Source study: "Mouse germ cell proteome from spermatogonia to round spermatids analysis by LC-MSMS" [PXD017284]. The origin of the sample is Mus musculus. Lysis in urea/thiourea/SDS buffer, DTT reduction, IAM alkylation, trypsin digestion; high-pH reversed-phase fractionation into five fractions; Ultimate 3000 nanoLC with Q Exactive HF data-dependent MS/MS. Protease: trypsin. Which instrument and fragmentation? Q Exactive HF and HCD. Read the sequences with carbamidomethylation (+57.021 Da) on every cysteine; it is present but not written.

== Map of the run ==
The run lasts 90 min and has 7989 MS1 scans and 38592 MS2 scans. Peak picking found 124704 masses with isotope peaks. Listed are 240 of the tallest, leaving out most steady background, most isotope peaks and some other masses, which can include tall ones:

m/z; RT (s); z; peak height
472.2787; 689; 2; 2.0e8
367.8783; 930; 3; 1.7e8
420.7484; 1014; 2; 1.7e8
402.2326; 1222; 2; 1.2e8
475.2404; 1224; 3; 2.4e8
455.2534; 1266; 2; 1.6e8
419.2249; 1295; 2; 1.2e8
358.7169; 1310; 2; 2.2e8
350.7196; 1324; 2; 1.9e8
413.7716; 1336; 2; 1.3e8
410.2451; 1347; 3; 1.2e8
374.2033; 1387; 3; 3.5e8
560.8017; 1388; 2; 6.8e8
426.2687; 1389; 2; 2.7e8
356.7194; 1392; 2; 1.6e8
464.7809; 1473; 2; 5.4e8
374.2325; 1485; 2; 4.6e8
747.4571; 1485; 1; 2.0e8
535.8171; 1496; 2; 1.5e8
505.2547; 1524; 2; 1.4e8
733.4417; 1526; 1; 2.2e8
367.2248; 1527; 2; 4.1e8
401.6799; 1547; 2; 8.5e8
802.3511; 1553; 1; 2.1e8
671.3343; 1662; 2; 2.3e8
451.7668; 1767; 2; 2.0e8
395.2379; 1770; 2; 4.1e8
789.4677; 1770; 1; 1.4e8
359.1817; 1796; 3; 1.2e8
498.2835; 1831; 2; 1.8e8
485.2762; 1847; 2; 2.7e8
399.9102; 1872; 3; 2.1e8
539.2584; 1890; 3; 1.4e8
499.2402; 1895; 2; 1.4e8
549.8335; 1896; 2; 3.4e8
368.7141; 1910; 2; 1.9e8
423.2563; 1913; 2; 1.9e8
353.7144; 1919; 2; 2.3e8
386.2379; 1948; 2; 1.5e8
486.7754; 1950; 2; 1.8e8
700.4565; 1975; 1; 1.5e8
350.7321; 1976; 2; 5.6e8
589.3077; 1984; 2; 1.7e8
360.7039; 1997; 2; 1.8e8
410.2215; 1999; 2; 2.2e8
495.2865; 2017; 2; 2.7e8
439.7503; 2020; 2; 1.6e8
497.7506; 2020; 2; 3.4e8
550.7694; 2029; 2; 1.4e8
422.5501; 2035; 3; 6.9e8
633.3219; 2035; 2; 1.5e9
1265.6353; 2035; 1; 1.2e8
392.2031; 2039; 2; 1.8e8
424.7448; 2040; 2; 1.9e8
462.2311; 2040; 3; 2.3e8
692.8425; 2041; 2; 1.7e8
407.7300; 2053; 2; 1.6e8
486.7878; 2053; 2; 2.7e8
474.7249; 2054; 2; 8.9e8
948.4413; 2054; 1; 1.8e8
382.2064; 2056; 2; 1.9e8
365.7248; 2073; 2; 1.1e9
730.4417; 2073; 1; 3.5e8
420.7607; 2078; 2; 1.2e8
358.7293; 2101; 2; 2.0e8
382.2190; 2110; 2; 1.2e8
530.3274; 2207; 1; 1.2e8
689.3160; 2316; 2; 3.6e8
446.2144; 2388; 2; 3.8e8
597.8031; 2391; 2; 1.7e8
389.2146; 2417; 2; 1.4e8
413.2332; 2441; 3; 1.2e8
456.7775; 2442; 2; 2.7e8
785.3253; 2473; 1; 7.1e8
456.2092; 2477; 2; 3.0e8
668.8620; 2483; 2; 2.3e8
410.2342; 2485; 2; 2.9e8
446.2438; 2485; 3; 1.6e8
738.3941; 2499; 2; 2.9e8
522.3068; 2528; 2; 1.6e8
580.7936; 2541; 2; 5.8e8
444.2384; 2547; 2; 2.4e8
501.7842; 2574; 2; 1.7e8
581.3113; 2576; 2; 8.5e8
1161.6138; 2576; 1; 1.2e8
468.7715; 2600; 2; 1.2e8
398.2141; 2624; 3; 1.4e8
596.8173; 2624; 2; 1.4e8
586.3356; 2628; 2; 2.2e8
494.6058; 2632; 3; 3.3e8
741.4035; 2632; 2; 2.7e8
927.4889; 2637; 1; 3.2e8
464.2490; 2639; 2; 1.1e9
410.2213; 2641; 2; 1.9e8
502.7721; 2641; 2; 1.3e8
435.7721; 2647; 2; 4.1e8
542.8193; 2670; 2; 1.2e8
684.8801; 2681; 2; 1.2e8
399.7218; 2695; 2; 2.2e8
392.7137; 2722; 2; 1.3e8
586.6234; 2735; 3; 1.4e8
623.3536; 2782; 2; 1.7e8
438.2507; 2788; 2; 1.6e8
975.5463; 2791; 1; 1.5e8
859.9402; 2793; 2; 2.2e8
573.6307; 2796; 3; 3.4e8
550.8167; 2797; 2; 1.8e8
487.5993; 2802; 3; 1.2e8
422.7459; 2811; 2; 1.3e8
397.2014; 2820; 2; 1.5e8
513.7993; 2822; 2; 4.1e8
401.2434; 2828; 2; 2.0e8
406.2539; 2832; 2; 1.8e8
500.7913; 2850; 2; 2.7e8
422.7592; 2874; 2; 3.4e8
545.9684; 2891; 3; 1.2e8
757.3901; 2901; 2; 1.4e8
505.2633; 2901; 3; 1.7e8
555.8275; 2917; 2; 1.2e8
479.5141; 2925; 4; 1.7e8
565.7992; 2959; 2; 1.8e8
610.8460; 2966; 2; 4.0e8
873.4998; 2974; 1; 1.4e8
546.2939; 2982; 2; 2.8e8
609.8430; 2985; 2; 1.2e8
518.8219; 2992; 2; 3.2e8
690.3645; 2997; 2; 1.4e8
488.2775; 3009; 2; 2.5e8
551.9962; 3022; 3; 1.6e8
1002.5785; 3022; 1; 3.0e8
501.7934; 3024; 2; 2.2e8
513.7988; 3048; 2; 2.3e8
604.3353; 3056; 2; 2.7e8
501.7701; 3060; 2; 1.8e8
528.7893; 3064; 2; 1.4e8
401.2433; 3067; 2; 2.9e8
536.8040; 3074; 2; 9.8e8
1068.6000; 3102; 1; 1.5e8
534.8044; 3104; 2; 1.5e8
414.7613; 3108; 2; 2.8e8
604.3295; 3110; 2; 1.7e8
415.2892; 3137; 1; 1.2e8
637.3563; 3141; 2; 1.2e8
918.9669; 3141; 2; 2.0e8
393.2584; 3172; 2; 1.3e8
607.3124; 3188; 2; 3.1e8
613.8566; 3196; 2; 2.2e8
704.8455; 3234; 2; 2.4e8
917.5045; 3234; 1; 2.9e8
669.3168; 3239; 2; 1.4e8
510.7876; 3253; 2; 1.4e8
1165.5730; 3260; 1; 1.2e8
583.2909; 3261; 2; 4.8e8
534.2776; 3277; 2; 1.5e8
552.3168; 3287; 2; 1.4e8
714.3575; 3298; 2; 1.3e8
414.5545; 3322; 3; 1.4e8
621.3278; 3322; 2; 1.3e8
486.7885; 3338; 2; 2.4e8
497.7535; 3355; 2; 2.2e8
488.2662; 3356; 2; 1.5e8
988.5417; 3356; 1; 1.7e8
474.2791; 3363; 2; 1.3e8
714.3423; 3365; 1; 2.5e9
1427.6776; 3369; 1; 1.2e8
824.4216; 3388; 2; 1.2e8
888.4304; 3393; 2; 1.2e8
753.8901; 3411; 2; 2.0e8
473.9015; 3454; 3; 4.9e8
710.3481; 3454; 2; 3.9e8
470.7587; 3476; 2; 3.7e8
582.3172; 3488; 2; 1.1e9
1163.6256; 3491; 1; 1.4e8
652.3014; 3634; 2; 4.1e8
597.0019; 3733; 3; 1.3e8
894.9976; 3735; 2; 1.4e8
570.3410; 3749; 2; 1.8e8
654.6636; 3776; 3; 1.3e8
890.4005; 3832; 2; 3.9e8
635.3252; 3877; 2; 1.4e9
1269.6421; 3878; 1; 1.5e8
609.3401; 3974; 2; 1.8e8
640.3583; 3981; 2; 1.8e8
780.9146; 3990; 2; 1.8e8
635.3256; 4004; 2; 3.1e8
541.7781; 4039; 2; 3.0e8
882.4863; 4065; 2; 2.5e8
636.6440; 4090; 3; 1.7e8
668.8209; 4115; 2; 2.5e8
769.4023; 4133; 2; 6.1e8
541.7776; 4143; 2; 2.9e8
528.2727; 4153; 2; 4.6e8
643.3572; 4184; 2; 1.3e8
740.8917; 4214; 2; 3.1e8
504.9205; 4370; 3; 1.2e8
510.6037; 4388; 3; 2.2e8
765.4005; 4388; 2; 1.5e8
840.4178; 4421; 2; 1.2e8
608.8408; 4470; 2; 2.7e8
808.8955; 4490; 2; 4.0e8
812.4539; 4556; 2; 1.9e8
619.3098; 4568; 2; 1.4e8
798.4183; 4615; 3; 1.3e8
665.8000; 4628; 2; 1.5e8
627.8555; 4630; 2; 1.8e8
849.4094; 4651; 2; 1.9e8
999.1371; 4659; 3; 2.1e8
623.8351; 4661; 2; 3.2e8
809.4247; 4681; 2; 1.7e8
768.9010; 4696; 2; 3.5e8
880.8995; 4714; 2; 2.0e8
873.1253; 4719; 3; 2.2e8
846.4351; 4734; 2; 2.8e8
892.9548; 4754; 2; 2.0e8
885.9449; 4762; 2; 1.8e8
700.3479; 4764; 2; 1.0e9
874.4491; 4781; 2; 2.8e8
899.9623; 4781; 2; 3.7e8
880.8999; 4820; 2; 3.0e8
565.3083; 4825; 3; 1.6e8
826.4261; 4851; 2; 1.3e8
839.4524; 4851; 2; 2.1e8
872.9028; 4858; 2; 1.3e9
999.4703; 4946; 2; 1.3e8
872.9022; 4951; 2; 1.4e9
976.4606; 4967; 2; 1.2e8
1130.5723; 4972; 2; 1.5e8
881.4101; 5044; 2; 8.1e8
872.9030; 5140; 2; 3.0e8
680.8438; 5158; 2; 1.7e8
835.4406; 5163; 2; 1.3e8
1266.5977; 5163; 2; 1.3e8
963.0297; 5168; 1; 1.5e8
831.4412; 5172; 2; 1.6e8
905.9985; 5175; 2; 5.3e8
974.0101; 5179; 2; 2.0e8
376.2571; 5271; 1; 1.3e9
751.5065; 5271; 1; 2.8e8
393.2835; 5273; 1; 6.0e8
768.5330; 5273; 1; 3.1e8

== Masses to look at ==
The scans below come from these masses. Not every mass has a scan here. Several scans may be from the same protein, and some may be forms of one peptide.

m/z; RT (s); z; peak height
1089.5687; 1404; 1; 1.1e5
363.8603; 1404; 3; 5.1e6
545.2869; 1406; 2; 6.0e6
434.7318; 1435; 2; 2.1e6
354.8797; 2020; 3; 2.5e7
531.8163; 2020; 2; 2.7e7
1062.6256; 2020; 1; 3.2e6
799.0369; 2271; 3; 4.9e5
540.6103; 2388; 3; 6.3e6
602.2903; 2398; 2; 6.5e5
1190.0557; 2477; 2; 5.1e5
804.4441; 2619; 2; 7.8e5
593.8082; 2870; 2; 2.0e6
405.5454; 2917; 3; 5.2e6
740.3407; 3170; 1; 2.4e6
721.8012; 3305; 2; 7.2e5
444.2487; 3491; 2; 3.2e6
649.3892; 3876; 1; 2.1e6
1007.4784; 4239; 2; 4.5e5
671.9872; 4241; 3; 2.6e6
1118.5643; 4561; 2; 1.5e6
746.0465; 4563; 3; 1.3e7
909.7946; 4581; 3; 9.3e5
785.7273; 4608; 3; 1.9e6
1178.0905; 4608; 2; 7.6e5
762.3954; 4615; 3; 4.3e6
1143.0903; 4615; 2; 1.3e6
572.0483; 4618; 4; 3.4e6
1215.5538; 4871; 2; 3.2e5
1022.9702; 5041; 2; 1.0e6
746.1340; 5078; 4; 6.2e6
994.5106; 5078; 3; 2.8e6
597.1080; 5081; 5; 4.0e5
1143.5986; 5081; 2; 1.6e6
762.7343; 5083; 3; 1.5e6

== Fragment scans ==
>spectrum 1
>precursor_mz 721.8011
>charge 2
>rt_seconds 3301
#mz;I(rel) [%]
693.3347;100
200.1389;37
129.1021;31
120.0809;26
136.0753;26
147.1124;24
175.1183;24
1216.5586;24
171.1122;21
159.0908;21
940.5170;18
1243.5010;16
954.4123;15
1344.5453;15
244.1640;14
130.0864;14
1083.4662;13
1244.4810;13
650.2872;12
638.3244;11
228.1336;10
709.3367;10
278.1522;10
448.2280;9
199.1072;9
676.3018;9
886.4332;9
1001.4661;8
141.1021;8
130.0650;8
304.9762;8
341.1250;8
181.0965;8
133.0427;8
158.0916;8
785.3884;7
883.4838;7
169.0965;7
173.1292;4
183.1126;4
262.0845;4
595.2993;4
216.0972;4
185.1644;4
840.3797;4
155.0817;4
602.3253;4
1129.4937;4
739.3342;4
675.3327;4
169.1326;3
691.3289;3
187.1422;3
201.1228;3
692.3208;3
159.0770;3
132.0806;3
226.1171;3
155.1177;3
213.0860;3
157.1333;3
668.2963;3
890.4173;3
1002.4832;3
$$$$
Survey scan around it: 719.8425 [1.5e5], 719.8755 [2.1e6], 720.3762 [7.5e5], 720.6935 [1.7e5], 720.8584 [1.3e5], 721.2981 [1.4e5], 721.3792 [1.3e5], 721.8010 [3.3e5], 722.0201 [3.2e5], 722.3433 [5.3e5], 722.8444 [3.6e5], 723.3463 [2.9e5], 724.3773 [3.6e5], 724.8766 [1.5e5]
Best hit: unassigned

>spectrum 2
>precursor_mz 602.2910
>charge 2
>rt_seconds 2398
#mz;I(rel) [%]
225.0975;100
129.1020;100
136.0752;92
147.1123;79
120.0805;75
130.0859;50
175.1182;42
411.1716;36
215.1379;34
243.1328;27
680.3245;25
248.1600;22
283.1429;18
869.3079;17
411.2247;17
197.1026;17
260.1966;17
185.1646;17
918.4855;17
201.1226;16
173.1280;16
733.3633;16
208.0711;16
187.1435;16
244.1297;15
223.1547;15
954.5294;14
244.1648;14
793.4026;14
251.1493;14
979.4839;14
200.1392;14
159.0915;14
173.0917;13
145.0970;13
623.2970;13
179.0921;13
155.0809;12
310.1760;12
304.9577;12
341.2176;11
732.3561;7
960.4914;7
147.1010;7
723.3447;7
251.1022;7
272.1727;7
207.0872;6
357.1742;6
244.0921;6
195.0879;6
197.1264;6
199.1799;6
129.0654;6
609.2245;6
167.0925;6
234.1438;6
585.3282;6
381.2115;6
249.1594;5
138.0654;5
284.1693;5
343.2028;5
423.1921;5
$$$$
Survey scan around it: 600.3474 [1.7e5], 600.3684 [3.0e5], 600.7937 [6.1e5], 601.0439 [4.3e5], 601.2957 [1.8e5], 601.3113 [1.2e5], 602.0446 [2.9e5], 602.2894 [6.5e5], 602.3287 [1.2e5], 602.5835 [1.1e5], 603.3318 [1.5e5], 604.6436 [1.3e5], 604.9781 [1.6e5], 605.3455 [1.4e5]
Best hit: SHWLGPN(+0.98)YTK
ID confidence: strong
Protein: AMP deaminase 2 (Ampd2, Q9DBT5)
Peak annotations: y1 = 147.1123 | y2 = 248.1600 | y3 = 411.2247 | y5 = 623.2970 | y6 = 680.3245 | y7 = 793.4026 | y8 = 979.4839 | b2 = 225.0975 | b3 = 411.1716 | y1-H2O = 129.1020 | y1-NH3 = 130.0859 | b2-H2O = 207.0872 | a2 = 197.1026 | Y immonium = 136.0752 | W immonium = 159.0915

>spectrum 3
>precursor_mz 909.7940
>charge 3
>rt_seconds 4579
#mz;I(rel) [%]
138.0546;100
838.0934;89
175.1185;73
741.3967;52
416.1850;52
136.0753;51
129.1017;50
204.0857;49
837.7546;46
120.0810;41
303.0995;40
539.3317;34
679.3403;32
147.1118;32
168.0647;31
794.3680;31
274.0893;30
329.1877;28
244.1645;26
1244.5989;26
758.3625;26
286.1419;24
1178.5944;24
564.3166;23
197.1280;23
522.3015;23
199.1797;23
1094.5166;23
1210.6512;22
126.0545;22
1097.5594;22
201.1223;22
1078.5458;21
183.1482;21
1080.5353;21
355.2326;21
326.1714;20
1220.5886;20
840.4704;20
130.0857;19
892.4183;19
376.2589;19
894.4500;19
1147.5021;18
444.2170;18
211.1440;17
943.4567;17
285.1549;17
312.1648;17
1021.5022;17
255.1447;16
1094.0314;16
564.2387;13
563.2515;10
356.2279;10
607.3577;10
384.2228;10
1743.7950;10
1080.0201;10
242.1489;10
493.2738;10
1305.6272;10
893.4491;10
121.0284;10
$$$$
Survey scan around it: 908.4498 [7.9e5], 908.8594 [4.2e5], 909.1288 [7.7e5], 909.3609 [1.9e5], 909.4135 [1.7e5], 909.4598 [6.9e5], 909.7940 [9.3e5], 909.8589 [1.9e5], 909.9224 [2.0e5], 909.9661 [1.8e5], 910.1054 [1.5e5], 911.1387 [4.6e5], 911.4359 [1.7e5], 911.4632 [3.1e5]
Best hit: VDREALALCTDRDLQEMGIPLGPR selected as M+2
ID confidence: strong
Protein: Triacylglycerol hydrolase DDHD2 (Ddhd2, Q80Y98)
Peak annotations: y1 = 175.1185 | y3 = 329.1877 | y5 = 539.3317 | y8 = 840.4704 | y10 = 1097.5594 | y11 = 1210.6512 | y13^2 = 741.3967 | y18^2 = 1021.5022 | b5^2 = 286.1419 | b11 = 1244.5989 | b13^2 = 758.3625 | b16^2 = 943.4567 | b19^2 = 1094.0314 | y2-NH3 = 255.1447 | y3-NH3 = 312.1648 | y5-NH3 = 522.3015 | y10-NH3 = 1080.5353

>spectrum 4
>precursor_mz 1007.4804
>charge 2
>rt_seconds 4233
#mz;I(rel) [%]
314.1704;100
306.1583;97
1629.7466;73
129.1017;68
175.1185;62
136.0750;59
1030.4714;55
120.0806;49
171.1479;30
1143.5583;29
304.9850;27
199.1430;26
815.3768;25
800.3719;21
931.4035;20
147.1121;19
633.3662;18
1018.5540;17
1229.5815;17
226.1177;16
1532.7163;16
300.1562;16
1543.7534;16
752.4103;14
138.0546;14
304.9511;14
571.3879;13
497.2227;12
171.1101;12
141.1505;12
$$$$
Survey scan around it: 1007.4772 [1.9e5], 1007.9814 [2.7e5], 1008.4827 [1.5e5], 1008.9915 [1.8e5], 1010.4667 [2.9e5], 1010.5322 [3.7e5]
Best hit: VVDAPGGGSMLVMEHLDMR
ID confidence: very strong
Protein: Ketosamine-3-kinase (Fn3krp, Q8K274)
Peak annotations: y1 = 175.1185 | y2 = 306.1583 | y6 = 800.3719 | y7 = 931.4035 | y8 = 1030.4714 | y9 = 1143.5583 | y15 = 1629.7466 | y15^2 = 815.3768 | b2 = 199.1430 | b3 = 314.1704 | a2 = 171.1479 | internal-APG = 226.1177

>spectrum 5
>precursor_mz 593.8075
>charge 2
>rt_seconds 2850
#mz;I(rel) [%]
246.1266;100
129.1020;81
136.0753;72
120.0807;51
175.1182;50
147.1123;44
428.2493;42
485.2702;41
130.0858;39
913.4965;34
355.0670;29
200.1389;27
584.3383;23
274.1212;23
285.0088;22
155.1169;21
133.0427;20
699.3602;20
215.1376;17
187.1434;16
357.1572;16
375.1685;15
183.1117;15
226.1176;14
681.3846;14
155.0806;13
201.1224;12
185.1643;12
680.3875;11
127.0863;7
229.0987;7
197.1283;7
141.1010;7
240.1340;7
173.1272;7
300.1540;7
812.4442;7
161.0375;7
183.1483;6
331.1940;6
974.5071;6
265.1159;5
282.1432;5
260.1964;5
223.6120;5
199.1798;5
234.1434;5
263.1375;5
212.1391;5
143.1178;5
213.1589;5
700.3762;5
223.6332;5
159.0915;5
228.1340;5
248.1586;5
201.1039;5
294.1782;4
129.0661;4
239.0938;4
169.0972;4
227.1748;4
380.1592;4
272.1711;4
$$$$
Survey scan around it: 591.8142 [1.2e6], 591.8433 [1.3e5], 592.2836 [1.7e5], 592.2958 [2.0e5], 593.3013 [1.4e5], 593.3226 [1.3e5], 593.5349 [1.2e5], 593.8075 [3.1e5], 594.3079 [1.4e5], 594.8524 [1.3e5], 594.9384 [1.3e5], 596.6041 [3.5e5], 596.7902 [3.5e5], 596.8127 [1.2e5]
Best hit: CLTIDVGPPSK
ID confidence: very strong
Protein: Spliceosome associated factor 3, U4/U6 recycling protein (Sart3, Q9JLI8)
Peak annotations: y1 = 147.1123 | y2 = 234.1434 | y3 = 331.1940 | y4 = 428.2493 | y5 = 485.2702 | y6 = 584.3383 | y7 = 699.3602 | y8 = 812.4442 | y9 = 913.4965 | b2 = 274.1212 | b3 = 375.1685 | y1-H2O = 129.1020 | y1-NH3 = 130.0858 | b3-H2O = 357.1572 | a1 = 133.0427 | a2 = 246.1266 | internal-GP-CO = 127.0863 | internal-GP = 155.0806 | internal-LT-CO = 187.1434 | internal-LT-H2O = 197.1283 | internal-LT = 215.1376 | internal-PPS = 282.1432

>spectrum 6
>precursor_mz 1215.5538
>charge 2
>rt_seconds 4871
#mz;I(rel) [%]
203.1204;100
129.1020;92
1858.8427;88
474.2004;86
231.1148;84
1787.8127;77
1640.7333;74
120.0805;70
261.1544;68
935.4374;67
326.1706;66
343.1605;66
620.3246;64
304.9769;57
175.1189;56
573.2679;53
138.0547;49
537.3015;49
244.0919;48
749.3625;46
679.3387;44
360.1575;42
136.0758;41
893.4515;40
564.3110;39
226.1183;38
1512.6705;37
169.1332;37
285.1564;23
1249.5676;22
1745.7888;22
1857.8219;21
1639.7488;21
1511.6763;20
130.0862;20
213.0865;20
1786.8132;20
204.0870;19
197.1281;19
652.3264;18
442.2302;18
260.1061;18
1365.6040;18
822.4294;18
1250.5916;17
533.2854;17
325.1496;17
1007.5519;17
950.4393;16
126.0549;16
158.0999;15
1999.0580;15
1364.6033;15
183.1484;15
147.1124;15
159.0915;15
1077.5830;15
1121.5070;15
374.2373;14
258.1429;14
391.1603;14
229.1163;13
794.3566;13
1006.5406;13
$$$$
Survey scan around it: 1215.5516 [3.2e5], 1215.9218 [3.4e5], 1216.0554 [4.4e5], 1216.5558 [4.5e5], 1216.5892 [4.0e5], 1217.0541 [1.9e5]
Best hit: MVENVAFGAFDQWWESKEEK
ID confidence: very strong
Protein: Histone-lysine N-methyltransferase SETD1A (Setd1a, E9PYH6)
Peak annotations: y1 = 147.1124 | y4 = 533.2854 | y5 = 620.3246 | y6 = 749.3625 | y7 = 935.4374 | y8 = 1121.5070 | y9 = 1249.5676 | y10 = 1364.6033 | y11 = 1511.6763 | y13 = 1639.7488 | y14 = 1786.8132 | y15 = 1857.8219 | b2 = 231.1148 | b3 = 360.1575 | b4 = 474.2004 | b5 = 573.2679 | y1-H2O = 129.1020 | y1-NH3 = 130.0862 | y2-H2O = 258.1429 | a2 = 203.1204 | internal-NVA = 285.1564 | internal-VEN-H2O = 325.1496 | internal-VEN = 343.1605 | internal-FDQ = 391.1603 | internal-VENV = 442.2302 | F immonium = 120.0805 | W immonium = 159.0915 | y10+i = 1365.6040 | y11+i = 1512.6705

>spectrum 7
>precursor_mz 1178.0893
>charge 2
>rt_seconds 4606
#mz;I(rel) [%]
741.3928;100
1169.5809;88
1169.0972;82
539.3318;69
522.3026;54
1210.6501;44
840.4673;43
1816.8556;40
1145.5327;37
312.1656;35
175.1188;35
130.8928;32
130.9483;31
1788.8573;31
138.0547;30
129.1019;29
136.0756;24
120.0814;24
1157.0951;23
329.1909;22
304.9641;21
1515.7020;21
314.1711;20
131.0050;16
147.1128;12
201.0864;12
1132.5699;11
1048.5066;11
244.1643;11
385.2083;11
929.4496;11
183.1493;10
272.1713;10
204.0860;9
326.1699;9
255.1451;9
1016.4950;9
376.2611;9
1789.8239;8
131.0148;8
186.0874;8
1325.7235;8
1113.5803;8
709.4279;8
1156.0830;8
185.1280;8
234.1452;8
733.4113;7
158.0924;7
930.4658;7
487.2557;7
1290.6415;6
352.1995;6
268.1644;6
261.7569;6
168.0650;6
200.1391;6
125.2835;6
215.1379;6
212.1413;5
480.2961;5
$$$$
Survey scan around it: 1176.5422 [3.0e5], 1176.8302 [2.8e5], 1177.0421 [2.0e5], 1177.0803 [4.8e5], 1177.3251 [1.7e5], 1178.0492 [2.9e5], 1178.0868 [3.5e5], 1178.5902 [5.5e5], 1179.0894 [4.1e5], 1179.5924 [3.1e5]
Best hit: EALALCTDRDLQEMGIPLGPR
ID confidence: very strong
Protein: Triacylglycerol hydrolase DDHD2 (Ddhd2, Q80Y98)
Peak annotations: y1 = 175.1188 | y2 = 272.1713 | y3 = 329.1909 | y5 = 539.3318 | y7 = 709.4279 | y8 = 840.4673 | y11 = 1210.6501 | y13^2 = 741.3928 | y16^2 = 929.4496 | y20^2 = 1113.5803 | b2 = 201.0864 | b3 = 314.1711 | b4 = 385.2083 | b10 = 1145.5327 | b13 = 1515.7020 | b16 = 1816.8556 | y1-NH3 = 158.0924 | y2-NH3 = 255.1451 | y3-NH3 = 312.1656 | y5-NH3 = 522.3026 | a16 = 1788.8573 | precursor-H2O^2 = 1169.0972 | precursor-NH3^2 = 1169.5809 | internal-AL = 185.1280 | internal-GIP = 268.1644

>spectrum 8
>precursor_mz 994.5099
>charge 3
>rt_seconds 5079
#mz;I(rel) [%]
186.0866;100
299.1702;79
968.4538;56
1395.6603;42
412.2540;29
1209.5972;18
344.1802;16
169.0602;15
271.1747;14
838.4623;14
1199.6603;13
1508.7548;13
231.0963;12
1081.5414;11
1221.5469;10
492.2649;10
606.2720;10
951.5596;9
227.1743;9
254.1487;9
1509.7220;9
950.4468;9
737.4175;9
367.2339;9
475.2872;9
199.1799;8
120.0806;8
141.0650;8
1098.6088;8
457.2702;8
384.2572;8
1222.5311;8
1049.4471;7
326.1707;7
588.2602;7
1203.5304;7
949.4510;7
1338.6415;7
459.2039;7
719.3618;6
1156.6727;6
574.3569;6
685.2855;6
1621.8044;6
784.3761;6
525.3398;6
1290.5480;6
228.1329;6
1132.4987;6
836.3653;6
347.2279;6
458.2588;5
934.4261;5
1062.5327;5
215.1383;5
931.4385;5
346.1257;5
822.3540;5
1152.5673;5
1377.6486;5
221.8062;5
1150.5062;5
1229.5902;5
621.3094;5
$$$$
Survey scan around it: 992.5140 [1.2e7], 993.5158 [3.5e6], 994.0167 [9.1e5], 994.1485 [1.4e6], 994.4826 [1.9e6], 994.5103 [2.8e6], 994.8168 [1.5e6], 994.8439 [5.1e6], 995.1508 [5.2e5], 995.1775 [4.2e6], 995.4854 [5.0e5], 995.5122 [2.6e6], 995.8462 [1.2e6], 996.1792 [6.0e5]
Best hit: ANILITELFDTELIGEGALPSYEHAHK
ID confidence: very strong
Protein: Protein arginine N-methyltransferase 7 (Prmt7, Q922X9)
Peak annotations: y4 = 492.2649 | y5 = 621.3094 | y6 = 784.3761 | y8 = 968.4538 | y9 = 1081.5414 | y10 = 1152.5673 | y11 = 1209.5972 | y12 = 1338.6415 | y13 = 1395.6603 | y14 = 1508.7548 | b2 = 186.0866 | b3 = 299.1702 | b4 = 412.2540 | b5 = 525.3398 | y8-H2O = 950.4468 | y13-H2O = 1377.6486 | b2-NH3 = 169.0602 | b7-H2O = 737.4175 | a3 = 271.1747 | a4 = 384.2572 | internal-IL-CO = 199.1799 | internal-IT = 215.1383 | internal-IL = 227.1743 | internal-NI = 228.1329 | internal-TE = 231.0963 | internal-ITE-H2O = 326.1707 | internal-ITE = 344.1802 | internal-DTE = 346.1257 | internal-DTEL = 459.2039 | F immonium = 120.0806

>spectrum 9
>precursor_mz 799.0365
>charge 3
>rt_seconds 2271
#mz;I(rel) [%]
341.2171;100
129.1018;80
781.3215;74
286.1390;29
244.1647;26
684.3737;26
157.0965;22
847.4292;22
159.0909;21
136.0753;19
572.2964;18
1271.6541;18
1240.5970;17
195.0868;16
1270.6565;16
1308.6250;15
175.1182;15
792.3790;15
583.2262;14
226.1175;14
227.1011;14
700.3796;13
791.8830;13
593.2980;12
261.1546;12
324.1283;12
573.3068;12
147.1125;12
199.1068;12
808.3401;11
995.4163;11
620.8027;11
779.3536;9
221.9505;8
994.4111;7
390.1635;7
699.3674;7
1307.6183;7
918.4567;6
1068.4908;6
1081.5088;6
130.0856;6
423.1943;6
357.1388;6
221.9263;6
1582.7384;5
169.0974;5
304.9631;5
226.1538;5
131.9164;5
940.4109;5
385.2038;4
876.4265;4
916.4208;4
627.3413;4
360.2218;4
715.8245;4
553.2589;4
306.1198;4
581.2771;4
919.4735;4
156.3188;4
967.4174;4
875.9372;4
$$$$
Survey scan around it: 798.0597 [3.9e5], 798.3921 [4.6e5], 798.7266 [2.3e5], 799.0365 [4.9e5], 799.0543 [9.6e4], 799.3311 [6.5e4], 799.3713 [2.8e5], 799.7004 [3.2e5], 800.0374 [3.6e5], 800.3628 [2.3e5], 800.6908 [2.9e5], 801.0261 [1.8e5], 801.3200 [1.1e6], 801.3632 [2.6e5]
Best hit: M(+15.99)GPQGSAPAPSSAPLNHGEPSSFR
ID confidence: strong
Protein: RNA polymerase II subunit A C-terminal domain phosphatase (Ctdp1, Q7TSG2)
Peak annotations: y1 = 175.1182 | y5 = 593.2980 | y7 = 779.3536 | y8 = 916.4208 | y11 = 1240.5970 | y11^2 = 620.8027 | y15 = 1582.7384 | y15^2 = 791.8830 | y17^2 = 875.9372 | b5-CH4SO = 423.1943 | y15^2+i = 792.3790

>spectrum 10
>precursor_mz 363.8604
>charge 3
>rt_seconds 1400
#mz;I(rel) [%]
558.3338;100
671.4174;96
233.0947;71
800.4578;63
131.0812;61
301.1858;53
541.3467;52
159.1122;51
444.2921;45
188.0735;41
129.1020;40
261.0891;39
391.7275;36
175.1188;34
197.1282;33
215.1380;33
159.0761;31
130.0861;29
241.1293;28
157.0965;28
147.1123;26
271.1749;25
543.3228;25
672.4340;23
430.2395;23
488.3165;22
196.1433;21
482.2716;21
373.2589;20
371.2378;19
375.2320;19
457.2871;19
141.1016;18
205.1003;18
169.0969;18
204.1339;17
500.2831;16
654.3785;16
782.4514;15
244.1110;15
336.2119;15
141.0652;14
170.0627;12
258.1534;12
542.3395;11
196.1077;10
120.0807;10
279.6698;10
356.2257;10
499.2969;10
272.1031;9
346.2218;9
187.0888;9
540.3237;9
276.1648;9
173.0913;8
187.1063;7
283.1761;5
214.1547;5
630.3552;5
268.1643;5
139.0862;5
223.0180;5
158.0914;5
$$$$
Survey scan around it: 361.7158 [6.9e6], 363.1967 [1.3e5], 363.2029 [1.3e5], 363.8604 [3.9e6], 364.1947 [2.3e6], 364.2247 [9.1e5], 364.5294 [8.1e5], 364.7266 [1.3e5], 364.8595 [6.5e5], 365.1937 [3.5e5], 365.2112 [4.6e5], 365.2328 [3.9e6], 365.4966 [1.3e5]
Best hit: GTMELTRPGK
ID confidence: very strong
Protein: Protein arginine N-methyltransferase 7 (Prmt7, Q922X9)
Peak annotations: y1 = 147.1123 | y2 = 204.1339 | y3 = 301.1858 | y4 = 457.2871 | y5 = 558.3338 | y5^2 = 279.6698 | y6 = 671.4174 | y6^2 = 336.2119 | y7 = 800.4578 | b2 = 159.0761 | y1-H2O = 129.1020 | y1-NH3 = 130.0861 | y2-NH3 = 187.1063 | y3-H2O = 283.1761 | y5-H2O = 540.3237 | y7-H2O = 782.4514 | y7-H2O^2 = 391.7275 | b2-H2O = 141.0652 | b3-H2O = 272.1031 | a2 = 131.0812 | internal-LTR = 371.2378 | internal-ELTR = 500.2831

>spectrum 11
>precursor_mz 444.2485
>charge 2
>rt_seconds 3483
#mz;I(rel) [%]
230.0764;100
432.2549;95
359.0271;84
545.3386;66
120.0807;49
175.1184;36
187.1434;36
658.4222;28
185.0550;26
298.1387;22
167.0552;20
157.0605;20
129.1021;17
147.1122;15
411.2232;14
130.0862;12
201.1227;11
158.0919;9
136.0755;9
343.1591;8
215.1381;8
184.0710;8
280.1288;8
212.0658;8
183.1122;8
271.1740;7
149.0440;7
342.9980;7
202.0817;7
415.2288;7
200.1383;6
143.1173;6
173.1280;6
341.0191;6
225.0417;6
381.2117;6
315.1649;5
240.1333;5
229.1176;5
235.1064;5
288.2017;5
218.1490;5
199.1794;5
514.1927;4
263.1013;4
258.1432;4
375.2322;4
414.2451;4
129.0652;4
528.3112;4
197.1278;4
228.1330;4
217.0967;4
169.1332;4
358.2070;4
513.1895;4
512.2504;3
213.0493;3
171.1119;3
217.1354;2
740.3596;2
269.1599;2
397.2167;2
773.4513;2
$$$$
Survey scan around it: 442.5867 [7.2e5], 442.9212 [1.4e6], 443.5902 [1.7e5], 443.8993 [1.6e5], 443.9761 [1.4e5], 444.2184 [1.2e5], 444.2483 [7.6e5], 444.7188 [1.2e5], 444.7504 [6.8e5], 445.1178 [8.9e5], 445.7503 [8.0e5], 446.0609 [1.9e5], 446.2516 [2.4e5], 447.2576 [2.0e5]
Best hit: NN(+0.98)LLGSLR
ID confidence: moderate
Not ruled out: N(+0.98)NLLGSLR, very weak
Protein: Triacylglycerol hydrolase DDHD2 (Ddhd2, Q80Y98)
Peak annotations under the best match: y1 = 175.1184 | y2 = 288.2017 | y3 = 375.2322 | y4 = 432.2549 | y5 = 545.3386 | y6 = 658.4222 | y7 = 773.4513 | b2 = 230.0764 | b3 = 343.1591 | y1-NH3 = 158.0919 | y2-NH3 = 271.1740 | y3-NH3 = 358.2070 | y4-H2O = 414.2451 | y4-NH3 = 415.2288 | y5-NH3 = 528.3112 | b2-H2O = 212.0658 | b2-NH3 = 213.0493 | a2 = 202.0817 | a3 = 315.1649 | internal-LG-CO = 143.1173 | internal-LG = 171.1119 | internal-SL-CO = 173.1280 | internal-SL-H2O = 183.1122 | internal-SL = 201.1227 | internal-N(+0.98)L = 229.1176 | internal-LGS-H2O = 240.1333 | internal-LGS = 258.1432

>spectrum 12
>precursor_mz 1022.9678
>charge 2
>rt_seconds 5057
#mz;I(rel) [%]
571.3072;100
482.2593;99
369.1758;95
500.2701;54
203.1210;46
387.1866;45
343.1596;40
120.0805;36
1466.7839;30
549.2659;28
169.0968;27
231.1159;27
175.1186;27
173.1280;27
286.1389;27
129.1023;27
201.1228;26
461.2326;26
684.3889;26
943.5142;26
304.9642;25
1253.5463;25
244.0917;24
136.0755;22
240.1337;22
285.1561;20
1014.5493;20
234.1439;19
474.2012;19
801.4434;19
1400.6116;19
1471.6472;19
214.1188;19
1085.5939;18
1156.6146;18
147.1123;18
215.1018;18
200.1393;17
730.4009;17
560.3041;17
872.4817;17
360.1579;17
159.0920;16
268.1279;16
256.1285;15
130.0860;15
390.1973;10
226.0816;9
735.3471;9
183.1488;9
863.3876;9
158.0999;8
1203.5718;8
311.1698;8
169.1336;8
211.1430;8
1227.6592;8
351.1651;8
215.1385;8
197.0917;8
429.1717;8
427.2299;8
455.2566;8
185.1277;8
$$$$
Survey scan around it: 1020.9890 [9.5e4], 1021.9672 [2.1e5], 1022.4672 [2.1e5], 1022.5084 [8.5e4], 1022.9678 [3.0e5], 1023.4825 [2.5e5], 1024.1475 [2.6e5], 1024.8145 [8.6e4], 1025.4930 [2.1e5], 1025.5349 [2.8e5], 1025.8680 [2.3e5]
Best hit: MVENVAFGAFDQWWESK selected as M+1
ID confidence: very strong
Protein: Histone-lysine N-methyltransferase SETD1A (Setd1a, E9PYH6)
Peak annotations: y1 = 147.1123 | y2 = 234.1439 | y4 = 549.2659 | y5 = 735.3471 | y10 = 1253.5463 | y11 = 1400.6116 | y12 = 1471.6472 | b2 = 231.1159 | b3 = 360.1579 | b4 = 474.2012 | y1-H2O = 129.1023 | y1-NH3 = 130.0860 | a2 = 203.1210 | internal-NVA = 285.1561 | internal-VEN = 343.1596 | F immonium = 120.0805 | W immonium = 159.0920

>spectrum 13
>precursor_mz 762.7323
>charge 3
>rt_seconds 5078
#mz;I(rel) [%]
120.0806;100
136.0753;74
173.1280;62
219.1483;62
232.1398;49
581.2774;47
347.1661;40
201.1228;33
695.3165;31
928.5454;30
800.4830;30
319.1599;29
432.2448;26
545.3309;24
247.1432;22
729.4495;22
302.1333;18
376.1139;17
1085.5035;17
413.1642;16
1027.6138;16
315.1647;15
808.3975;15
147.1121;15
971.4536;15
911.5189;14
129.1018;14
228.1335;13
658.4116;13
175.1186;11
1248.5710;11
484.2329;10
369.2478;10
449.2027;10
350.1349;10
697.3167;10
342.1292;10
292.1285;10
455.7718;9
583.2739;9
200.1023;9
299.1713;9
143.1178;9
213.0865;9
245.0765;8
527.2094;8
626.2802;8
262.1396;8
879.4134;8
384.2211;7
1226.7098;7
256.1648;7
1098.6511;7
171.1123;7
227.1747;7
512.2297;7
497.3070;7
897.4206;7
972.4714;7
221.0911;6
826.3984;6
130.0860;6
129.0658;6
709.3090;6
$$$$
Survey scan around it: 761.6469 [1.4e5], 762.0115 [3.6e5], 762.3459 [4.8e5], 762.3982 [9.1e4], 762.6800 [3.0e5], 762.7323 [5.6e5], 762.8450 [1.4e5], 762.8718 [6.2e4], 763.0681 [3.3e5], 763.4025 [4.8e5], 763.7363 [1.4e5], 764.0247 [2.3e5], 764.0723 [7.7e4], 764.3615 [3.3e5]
Best hit: SINPDEAVAYGAAVQAAILIGDK
ID confidence: very strong
Protein: Heat shock-related 70 kDa protein 2 (Hspa2, P17156)
Peak annotations: y1 = 147.1121 | y2 = 262.1396 | y3 = 319.1599 | y4 = 432.2448 | y5 = 545.3309 | y6 = 658.4116 | y7 = 729.4495 | y8 = 800.4830 | y9 = 928.5454 | y10 = 1027.6138 | y11 = 1098.6511 | y13 = 1226.7098 | b2 = 201.1228 | b3 = 315.1647 | b8 = 826.3984 | b9 = 897.4206 | y1-H2O = 129.1018 | y1-NH3 = 130.0860 | y3-NH3 = 302.1333 | y9-NH3 = 911.5189 | y9-H2O^2 = 455.7718 | b7-H2O = 709.3090 | b9-H2O = 879.4134 | a2 = 173.1280 | internal-GA = 129.0658 | internal-AV-CO = 143.1178 | internal-AV = 171.1123 | internal-QA = 200.1023 | internal-PD = 213.0865 | internal-YG = 221.0911 | internal-IL = 227.1747 | internal-IN = 228.1335 | internal-DE = 245.0765 | internal-AAI = 256.1648 | internal-AYG = 292.1285 | internal-AVQ = 299.1713 | internal-PDE = 342.1292 | internal-AAIL = 369.2478 | internal-QAAI = 384.2211 | internal-PDEA = 413.1642 | internal-PDEAVA = 583.2739 | Y immonium = 136.0753

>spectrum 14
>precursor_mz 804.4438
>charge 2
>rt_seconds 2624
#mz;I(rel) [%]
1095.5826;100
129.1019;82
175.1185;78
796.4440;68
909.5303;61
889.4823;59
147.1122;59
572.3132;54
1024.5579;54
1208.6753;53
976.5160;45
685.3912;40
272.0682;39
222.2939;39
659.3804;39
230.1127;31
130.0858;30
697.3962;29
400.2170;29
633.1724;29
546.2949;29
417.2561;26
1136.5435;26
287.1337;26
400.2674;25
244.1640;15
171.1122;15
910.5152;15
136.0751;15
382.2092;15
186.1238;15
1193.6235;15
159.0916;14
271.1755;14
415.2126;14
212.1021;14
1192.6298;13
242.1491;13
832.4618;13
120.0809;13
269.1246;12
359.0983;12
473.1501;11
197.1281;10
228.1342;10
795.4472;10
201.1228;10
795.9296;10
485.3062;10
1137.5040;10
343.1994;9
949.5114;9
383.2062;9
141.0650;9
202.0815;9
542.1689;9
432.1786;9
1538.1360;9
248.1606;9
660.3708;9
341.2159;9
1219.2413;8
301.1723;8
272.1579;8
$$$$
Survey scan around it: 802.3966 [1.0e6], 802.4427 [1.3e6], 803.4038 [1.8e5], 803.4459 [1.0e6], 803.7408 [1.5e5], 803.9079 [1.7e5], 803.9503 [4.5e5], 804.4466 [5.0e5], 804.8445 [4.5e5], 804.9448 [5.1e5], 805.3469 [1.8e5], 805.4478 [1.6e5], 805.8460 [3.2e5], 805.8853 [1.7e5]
Best hit: LGTQLADLHLENKR
ID confidence: very strong
Protein: Ketosamine-3-kinase (Fn3krp, Q8K274)
Peak annotations: y1 = 175.1185 | y3 = 417.2561 | y4 = 546.2949 | y5 = 659.3804 | y6 = 796.4440 | y7 = 909.5303 | y8 = 1024.5579 | y9 = 1095.5826 | y10 = 1208.6753 | b2 = 171.1122 | b3 = 272.1579 | b4 = 400.2170 | b9 = 949.5114 | b4-H2O = 382.2092 | a3 = 244.1640 | precursor-H2O^2 = 795.4472 | precursor-NH3^2 = 795.9296 | internal-GTQ-H2O = 269.1246 | internal-GTQ = 287.1337 | internal-TQL = 343.1994

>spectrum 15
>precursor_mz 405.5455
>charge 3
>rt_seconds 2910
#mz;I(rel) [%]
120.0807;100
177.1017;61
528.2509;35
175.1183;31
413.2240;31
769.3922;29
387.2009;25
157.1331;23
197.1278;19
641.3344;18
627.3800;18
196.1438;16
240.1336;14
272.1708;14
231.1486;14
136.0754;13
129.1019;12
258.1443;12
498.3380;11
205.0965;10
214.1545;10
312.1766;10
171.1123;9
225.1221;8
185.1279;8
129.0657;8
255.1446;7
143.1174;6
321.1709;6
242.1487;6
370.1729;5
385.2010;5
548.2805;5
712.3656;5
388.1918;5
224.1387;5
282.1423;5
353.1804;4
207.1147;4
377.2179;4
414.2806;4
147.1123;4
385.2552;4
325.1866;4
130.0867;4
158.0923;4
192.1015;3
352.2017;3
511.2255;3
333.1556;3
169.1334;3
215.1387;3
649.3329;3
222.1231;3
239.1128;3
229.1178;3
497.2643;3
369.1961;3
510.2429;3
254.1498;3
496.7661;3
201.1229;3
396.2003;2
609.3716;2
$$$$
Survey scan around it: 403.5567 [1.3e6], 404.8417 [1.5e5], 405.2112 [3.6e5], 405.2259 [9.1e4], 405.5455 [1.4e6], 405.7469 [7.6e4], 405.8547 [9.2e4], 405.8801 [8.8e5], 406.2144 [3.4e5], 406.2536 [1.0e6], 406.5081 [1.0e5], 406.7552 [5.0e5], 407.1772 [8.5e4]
Best hit: none found

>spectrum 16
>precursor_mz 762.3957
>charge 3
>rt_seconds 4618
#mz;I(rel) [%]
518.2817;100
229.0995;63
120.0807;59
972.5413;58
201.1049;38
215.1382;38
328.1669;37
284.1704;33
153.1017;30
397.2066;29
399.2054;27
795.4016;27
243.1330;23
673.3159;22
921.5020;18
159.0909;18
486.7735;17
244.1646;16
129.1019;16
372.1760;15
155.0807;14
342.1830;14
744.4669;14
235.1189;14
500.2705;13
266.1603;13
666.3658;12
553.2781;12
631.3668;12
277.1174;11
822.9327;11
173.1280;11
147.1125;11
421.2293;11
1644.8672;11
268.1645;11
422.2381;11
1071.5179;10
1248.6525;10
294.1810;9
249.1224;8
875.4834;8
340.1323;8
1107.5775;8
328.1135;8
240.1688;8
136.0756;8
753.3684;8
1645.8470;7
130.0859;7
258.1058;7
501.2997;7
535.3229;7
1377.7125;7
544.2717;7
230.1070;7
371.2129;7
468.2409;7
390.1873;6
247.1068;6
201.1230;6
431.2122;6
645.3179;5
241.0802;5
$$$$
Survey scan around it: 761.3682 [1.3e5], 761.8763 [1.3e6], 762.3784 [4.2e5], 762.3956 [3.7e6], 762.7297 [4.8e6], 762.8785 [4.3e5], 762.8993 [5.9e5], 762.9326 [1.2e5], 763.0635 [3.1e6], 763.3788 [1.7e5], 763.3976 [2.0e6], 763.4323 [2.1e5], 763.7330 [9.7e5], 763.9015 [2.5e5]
Best hit: IEPMVAPGIEFEPMLIPHHK
ID confidence: very strong
Protein: Triacylglycerol hydrolase DDHD2 (Ddhd2, Q80Y98)
Peak annotations: y1 = 147.1125 | y2 = 284.1704 | y3 = 421.2293 | y4 = 518.2817 | y5 = 631.3668 | y7 = 875.4834 | y8 = 972.5413 | y8^2 = 486.7735 | y10 = 1248.6525 | y14 = 1644.8672 | y14^2 = 822.9327 | b2 = 243.1330 | b8 = 795.4016 | y1-H2O = 129.1019 | y1-NH3 = 130.0859 | y2-H2O = 266.1603 | y4-H2O = 500.2705 | a2 = 215.1382 | internal-PG = 155.0807 | internal-PM-CO = 201.1049 | internal-PM = 229.0995 | internal-PH = 235.1189 | internal-EF-CO = 249.1224 | internal-VAP = 268.1645 | internal-EF = 277.1174 | internal-PMV = 328.1669 | internal-PML = 342.1830 | internal-PHH = 372.1760 | internal-PGIE = 397.2066 | internal-PMVA = 399.2054 | internal-PGIEF = 544.2717 | internal-PMVAPG = 553.2781 | internal-PGIEFE = 673.3159 | F immonium = 120.0807

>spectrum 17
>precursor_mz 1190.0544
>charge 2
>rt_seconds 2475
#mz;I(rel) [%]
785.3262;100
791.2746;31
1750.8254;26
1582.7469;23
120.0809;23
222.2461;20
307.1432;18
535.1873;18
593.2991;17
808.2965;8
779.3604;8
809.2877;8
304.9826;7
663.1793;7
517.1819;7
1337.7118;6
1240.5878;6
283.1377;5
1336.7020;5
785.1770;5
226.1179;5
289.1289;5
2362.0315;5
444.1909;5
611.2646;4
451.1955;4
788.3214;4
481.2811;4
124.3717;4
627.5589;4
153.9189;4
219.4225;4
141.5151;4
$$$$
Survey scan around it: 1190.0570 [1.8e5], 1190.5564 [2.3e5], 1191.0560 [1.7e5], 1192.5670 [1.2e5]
Against scan 9, the neutral mass is about 15.99 Da lighter. Recurring here: that scan's y5, y7, y11 and y15.
Best hit: MGPQGSAPAPSSAPLNHGEPSSFR
ID confidence: weak
Protein: RNA polymerase II subunit A C-terminal domain phosphatase (Ctdp1, Q7TSG2), if the peptide is right
Peak annotations: y5 = 593.2991 | y7 = 779.3604 | y11 = 1240.5878 | y15 = 1582.7469 | y17 = 1750.8254 | internal-GPQ = 283.1377 | F immonium = 120.0809

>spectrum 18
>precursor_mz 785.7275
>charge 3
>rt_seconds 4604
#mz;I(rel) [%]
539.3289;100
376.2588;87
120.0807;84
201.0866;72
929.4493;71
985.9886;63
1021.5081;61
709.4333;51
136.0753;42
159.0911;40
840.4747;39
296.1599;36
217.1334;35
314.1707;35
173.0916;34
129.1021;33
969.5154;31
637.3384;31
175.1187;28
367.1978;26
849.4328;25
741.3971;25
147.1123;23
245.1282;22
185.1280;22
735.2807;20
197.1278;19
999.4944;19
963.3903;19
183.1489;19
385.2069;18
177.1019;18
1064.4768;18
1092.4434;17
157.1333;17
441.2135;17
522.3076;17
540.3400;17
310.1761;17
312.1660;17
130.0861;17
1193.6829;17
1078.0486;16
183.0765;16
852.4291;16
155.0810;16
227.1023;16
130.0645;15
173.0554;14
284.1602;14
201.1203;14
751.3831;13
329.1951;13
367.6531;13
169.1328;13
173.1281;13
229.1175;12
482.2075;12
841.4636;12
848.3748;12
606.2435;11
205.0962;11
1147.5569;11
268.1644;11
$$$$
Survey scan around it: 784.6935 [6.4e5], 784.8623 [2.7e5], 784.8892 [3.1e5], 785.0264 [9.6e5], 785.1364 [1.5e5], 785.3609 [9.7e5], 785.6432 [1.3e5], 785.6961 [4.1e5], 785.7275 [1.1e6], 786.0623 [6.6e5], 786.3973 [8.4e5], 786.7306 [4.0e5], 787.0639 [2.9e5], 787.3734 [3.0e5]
The same neutral mass as scan 7, in a different charge state and at about the same time. The peaks in common include scan 7's b4, y1, y3, y5, y7, y8, y13^2 and y16^2.
Best hit: EALALCTDRDLQEMGIPLGPR
ID confidence: very strong
Protein: Triacylglycerol hydrolase DDHD2 (Ddhd2, Q80Y98)
Peak annotations: y1 = 175.1187 | y3 = 329.1951 | y5 = 539.3289 | y7 = 709.4333 | y8 = 840.4747 | y9 = 969.5154 | y13^2 = 741.3971 | y15^2 = 849.4328 | y16^2 = 929.4493 | y17^2 = 985.9886 | y18^2 = 1021.5081 | y19^2 = 1078.0486 | b2 = 201.0866 | b3 = 314.1707 | b4 = 385.2069 | y3-NH3 = 312.1660 | y5-NH3 = 522.3076 | b2-H2O = 183.0765 | b3-H2O = 296.1599 | b4-H2O = 367.1978 | a2 = 173.0916 | internal-GP = 155.0810 | internal-AL-CO = 157.1333 | internal-AL = 185.1280 | internal-DL = 229.1175 | internal-GIP = 268.1644

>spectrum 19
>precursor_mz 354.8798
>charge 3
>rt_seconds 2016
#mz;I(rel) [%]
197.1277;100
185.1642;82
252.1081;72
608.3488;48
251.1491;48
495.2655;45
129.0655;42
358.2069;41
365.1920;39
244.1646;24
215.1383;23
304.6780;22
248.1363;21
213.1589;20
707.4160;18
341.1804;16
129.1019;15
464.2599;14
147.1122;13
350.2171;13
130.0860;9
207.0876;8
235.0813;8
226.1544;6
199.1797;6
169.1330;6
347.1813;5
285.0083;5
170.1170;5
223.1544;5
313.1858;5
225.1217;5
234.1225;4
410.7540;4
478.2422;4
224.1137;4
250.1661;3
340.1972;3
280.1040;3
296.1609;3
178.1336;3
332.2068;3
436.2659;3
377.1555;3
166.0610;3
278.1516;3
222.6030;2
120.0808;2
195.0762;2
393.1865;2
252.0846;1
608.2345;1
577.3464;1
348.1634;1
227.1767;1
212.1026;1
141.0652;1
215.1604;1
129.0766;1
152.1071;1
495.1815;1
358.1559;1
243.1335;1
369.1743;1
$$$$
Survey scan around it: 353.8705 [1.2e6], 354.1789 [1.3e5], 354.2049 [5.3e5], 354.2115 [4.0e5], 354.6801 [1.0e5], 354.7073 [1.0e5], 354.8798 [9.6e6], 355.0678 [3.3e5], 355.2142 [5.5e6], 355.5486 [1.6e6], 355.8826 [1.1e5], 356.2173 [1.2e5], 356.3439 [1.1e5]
Best hit: EIIVLHNPK
ID confidence: very strong
Protein: Triacylglycerol hydrolase DDHD2 (Ddhd2, Q80Y98)
Peak annotations: y1 = 147.1122 | y2 = 244.1646 | y3 = 358.2069 | y4 = 495.2655 | y4^2 = 248.1363 | y5 = 608.3488 | y5^2 = 304.6780 | y6 = 707.4160 | y7^2 = 410.7540 | b2 = 243.1335 | y1-H2O = 129.1019 | y1-NH3 = 130.0860 | y2-H2O = 226.1544 | y3-H2O = 340.1972 | y3-NH3 = 341.1804 | y4-NH3 = 478.2422 | b2-H2O = 225.1217 | a2 = 215.1383 | internal-VLH = 350.2171 | internal-LHN = 365.1920 | internal-VLHN = 464.2599

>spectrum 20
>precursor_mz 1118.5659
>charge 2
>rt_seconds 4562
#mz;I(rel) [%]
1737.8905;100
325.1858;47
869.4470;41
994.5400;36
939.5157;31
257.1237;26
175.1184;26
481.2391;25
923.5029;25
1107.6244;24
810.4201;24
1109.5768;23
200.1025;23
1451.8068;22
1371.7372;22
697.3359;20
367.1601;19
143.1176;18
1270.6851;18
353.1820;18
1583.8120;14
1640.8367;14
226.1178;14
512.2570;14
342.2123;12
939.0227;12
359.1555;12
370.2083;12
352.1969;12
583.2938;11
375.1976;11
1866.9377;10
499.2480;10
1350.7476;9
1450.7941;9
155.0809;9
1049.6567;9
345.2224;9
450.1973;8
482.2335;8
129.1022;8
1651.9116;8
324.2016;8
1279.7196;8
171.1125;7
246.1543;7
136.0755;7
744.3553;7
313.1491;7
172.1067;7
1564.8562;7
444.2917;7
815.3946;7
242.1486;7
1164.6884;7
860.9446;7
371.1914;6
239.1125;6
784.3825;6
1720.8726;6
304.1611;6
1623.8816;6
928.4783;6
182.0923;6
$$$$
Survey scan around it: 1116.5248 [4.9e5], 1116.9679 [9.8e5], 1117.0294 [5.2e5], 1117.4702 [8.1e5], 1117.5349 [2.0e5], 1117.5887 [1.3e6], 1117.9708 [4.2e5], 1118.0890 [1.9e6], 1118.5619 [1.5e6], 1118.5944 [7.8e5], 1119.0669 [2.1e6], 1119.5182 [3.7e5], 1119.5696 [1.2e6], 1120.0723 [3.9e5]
Best hit: QAGIEPGPDTYLALLNAHAER
ID confidence: very strong
Protein: Leucine-rich PPR motif-containing protein, mitochondrial (Lrpprc, Q6PB66)
Peak annotations: y1 = 175.1184 | y2 = 304.1611 | y3 = 375.1976 | y4 = 512.2570 | y5 = 583.2938 | y6 = 697.3359 | y7 = 810.4201 | y8 = 923.5029 | y9 = 994.5400 | y10 = 1107.6244 | y11 = 1270.6851 | y12 = 1371.7372 | y14 = 1583.8120 | y15 = 1640.8367 | y16 = 1737.8905 | y16^2 = 869.4470 | y17 = 1866.9377 | b2 = 200.1025 | b3 = 257.1237 | b4 = 370.2083 | b5 = 499.2480 | y16-NH3 = 1720.8726 | b2-H2O = 182.0923 | b3-H2O = 239.1125 | b4-H2O = 352.1969 | b4-NH3 = 353.1820 | b5-H2O = 481.2391 | a2 = 172.1067 | a4 = 342.2123 | internal-GI-CO = 143.1176 | internal-PG = 155.0809 | internal-GI = 171.1125 | internal-AGI = 242.1486 | internal-PGPD = 367.1601 | internal-AGIE = 371.1914 | Y immonium = 136.0755

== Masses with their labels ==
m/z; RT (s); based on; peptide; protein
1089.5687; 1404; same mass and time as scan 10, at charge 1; GTMELTRPGK; Prmt7
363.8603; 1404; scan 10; GTMELTRPGK; Prmt7
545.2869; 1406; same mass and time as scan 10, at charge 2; GTMELTRPGK; Prmt7
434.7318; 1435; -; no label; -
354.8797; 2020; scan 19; EIIVLHNPK; Ddhd2
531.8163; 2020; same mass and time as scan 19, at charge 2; EIIVLHNPK; Ddhd2
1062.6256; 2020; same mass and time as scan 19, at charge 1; EIIVLHNPK; Ddhd2
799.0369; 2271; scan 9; M(+15.99)GPQGSAPAPSSAPLNHGEPSSFR; Ctdp1
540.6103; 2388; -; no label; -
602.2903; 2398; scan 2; SHWLGPN(+0.98)YTK; Ampd2
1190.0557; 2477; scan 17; MGPQGSAPAPSSAPLNHGEPSSFR (uncertain); Ctdp1, if the peptide is right
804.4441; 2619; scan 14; LGTQLADLHLENKR; Fn3krp
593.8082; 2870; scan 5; CLTIDVGPPSK; Sart3
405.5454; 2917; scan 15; no label; -
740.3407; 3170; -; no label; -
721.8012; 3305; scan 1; no label; -
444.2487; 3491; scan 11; NN(+0.98)LLGSLR (site uncertain); Ddhd2
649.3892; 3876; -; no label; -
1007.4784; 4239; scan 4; VVDAPGGGSMLVMEHLDMR; Fn3krp
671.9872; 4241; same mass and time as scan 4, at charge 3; VVDAPGGGSMLVMEHLDMR; Fn3krp
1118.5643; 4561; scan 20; QAGIEPGPDTYLALLNAHAER; Lrpprc
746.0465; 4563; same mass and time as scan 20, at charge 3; QAGIEPGPDTYLALLNAHAER; Lrpprc
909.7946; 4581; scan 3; VDREALALCTDRDLQEMGIPLGPR selected as M+2; Ddhd2
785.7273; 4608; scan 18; EALALCTDRDLQEMGIPLGPR; Ddhd2
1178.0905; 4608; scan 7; EALALCTDRDLQEMGIPLGPR; Ddhd2
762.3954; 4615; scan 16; IEPMVAPGIEFEPMLIPHHK; Ddhd2
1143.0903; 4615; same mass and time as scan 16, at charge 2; IEPMVAPGIEFEPMLIPHHK; Ddhd2
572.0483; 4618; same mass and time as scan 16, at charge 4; IEPMVAPGIEFEPMLIPHHK; Ddhd2
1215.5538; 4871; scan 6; MVENVAFGAFDQWWESKEEK; Setd1a
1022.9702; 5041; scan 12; MVENVAFGAFDQWWESK selected as M+1; Setd1a
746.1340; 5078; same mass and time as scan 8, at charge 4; ANILITELFDTELIGEGALPSYEHAHK; Prmt7
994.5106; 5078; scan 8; ANILITELFDTELIGEGALPSYEHAHK; Prmt7
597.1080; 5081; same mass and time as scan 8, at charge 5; ANILITELFDTELIGEGALPSYEHAHK; Prmt7
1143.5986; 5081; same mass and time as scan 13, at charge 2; SINPDEAVAYGAAVQAAILIGDK; Hspa2
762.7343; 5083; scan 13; SINPDEAVAYGAAVQAAILIGDK; Hspa2

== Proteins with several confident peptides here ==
- Scans 3, 7, 11, 16, 18 and 19: 5 peptides of Triacylglycerol hydrolase DDHD2 (Ddhd2, Q80Y98). These scans cover residues 159-167, 411-434, 536-555 and 577-584 of its 699 residues.
- Scans 4 and 14: 2 peptides of Ketosamine-3-kinase (Fn3krp, Q8K274). These scans cover residues 76-94 and 103-116 of its 309 residues.
- Scans 6 and 12: 2 peptides of Histone-lysine N-methyltransferase SETD1A (Setd1a, E9PYH6). These scans cover residues 829-848 of its 1716 residues.
- Scans 8 and 10: 2 peptides of Protein arginine N-methyltransferase 7 (Prmt7, Q922X9). These scans cover residues 138-164 and 598-607 of its 692 residues.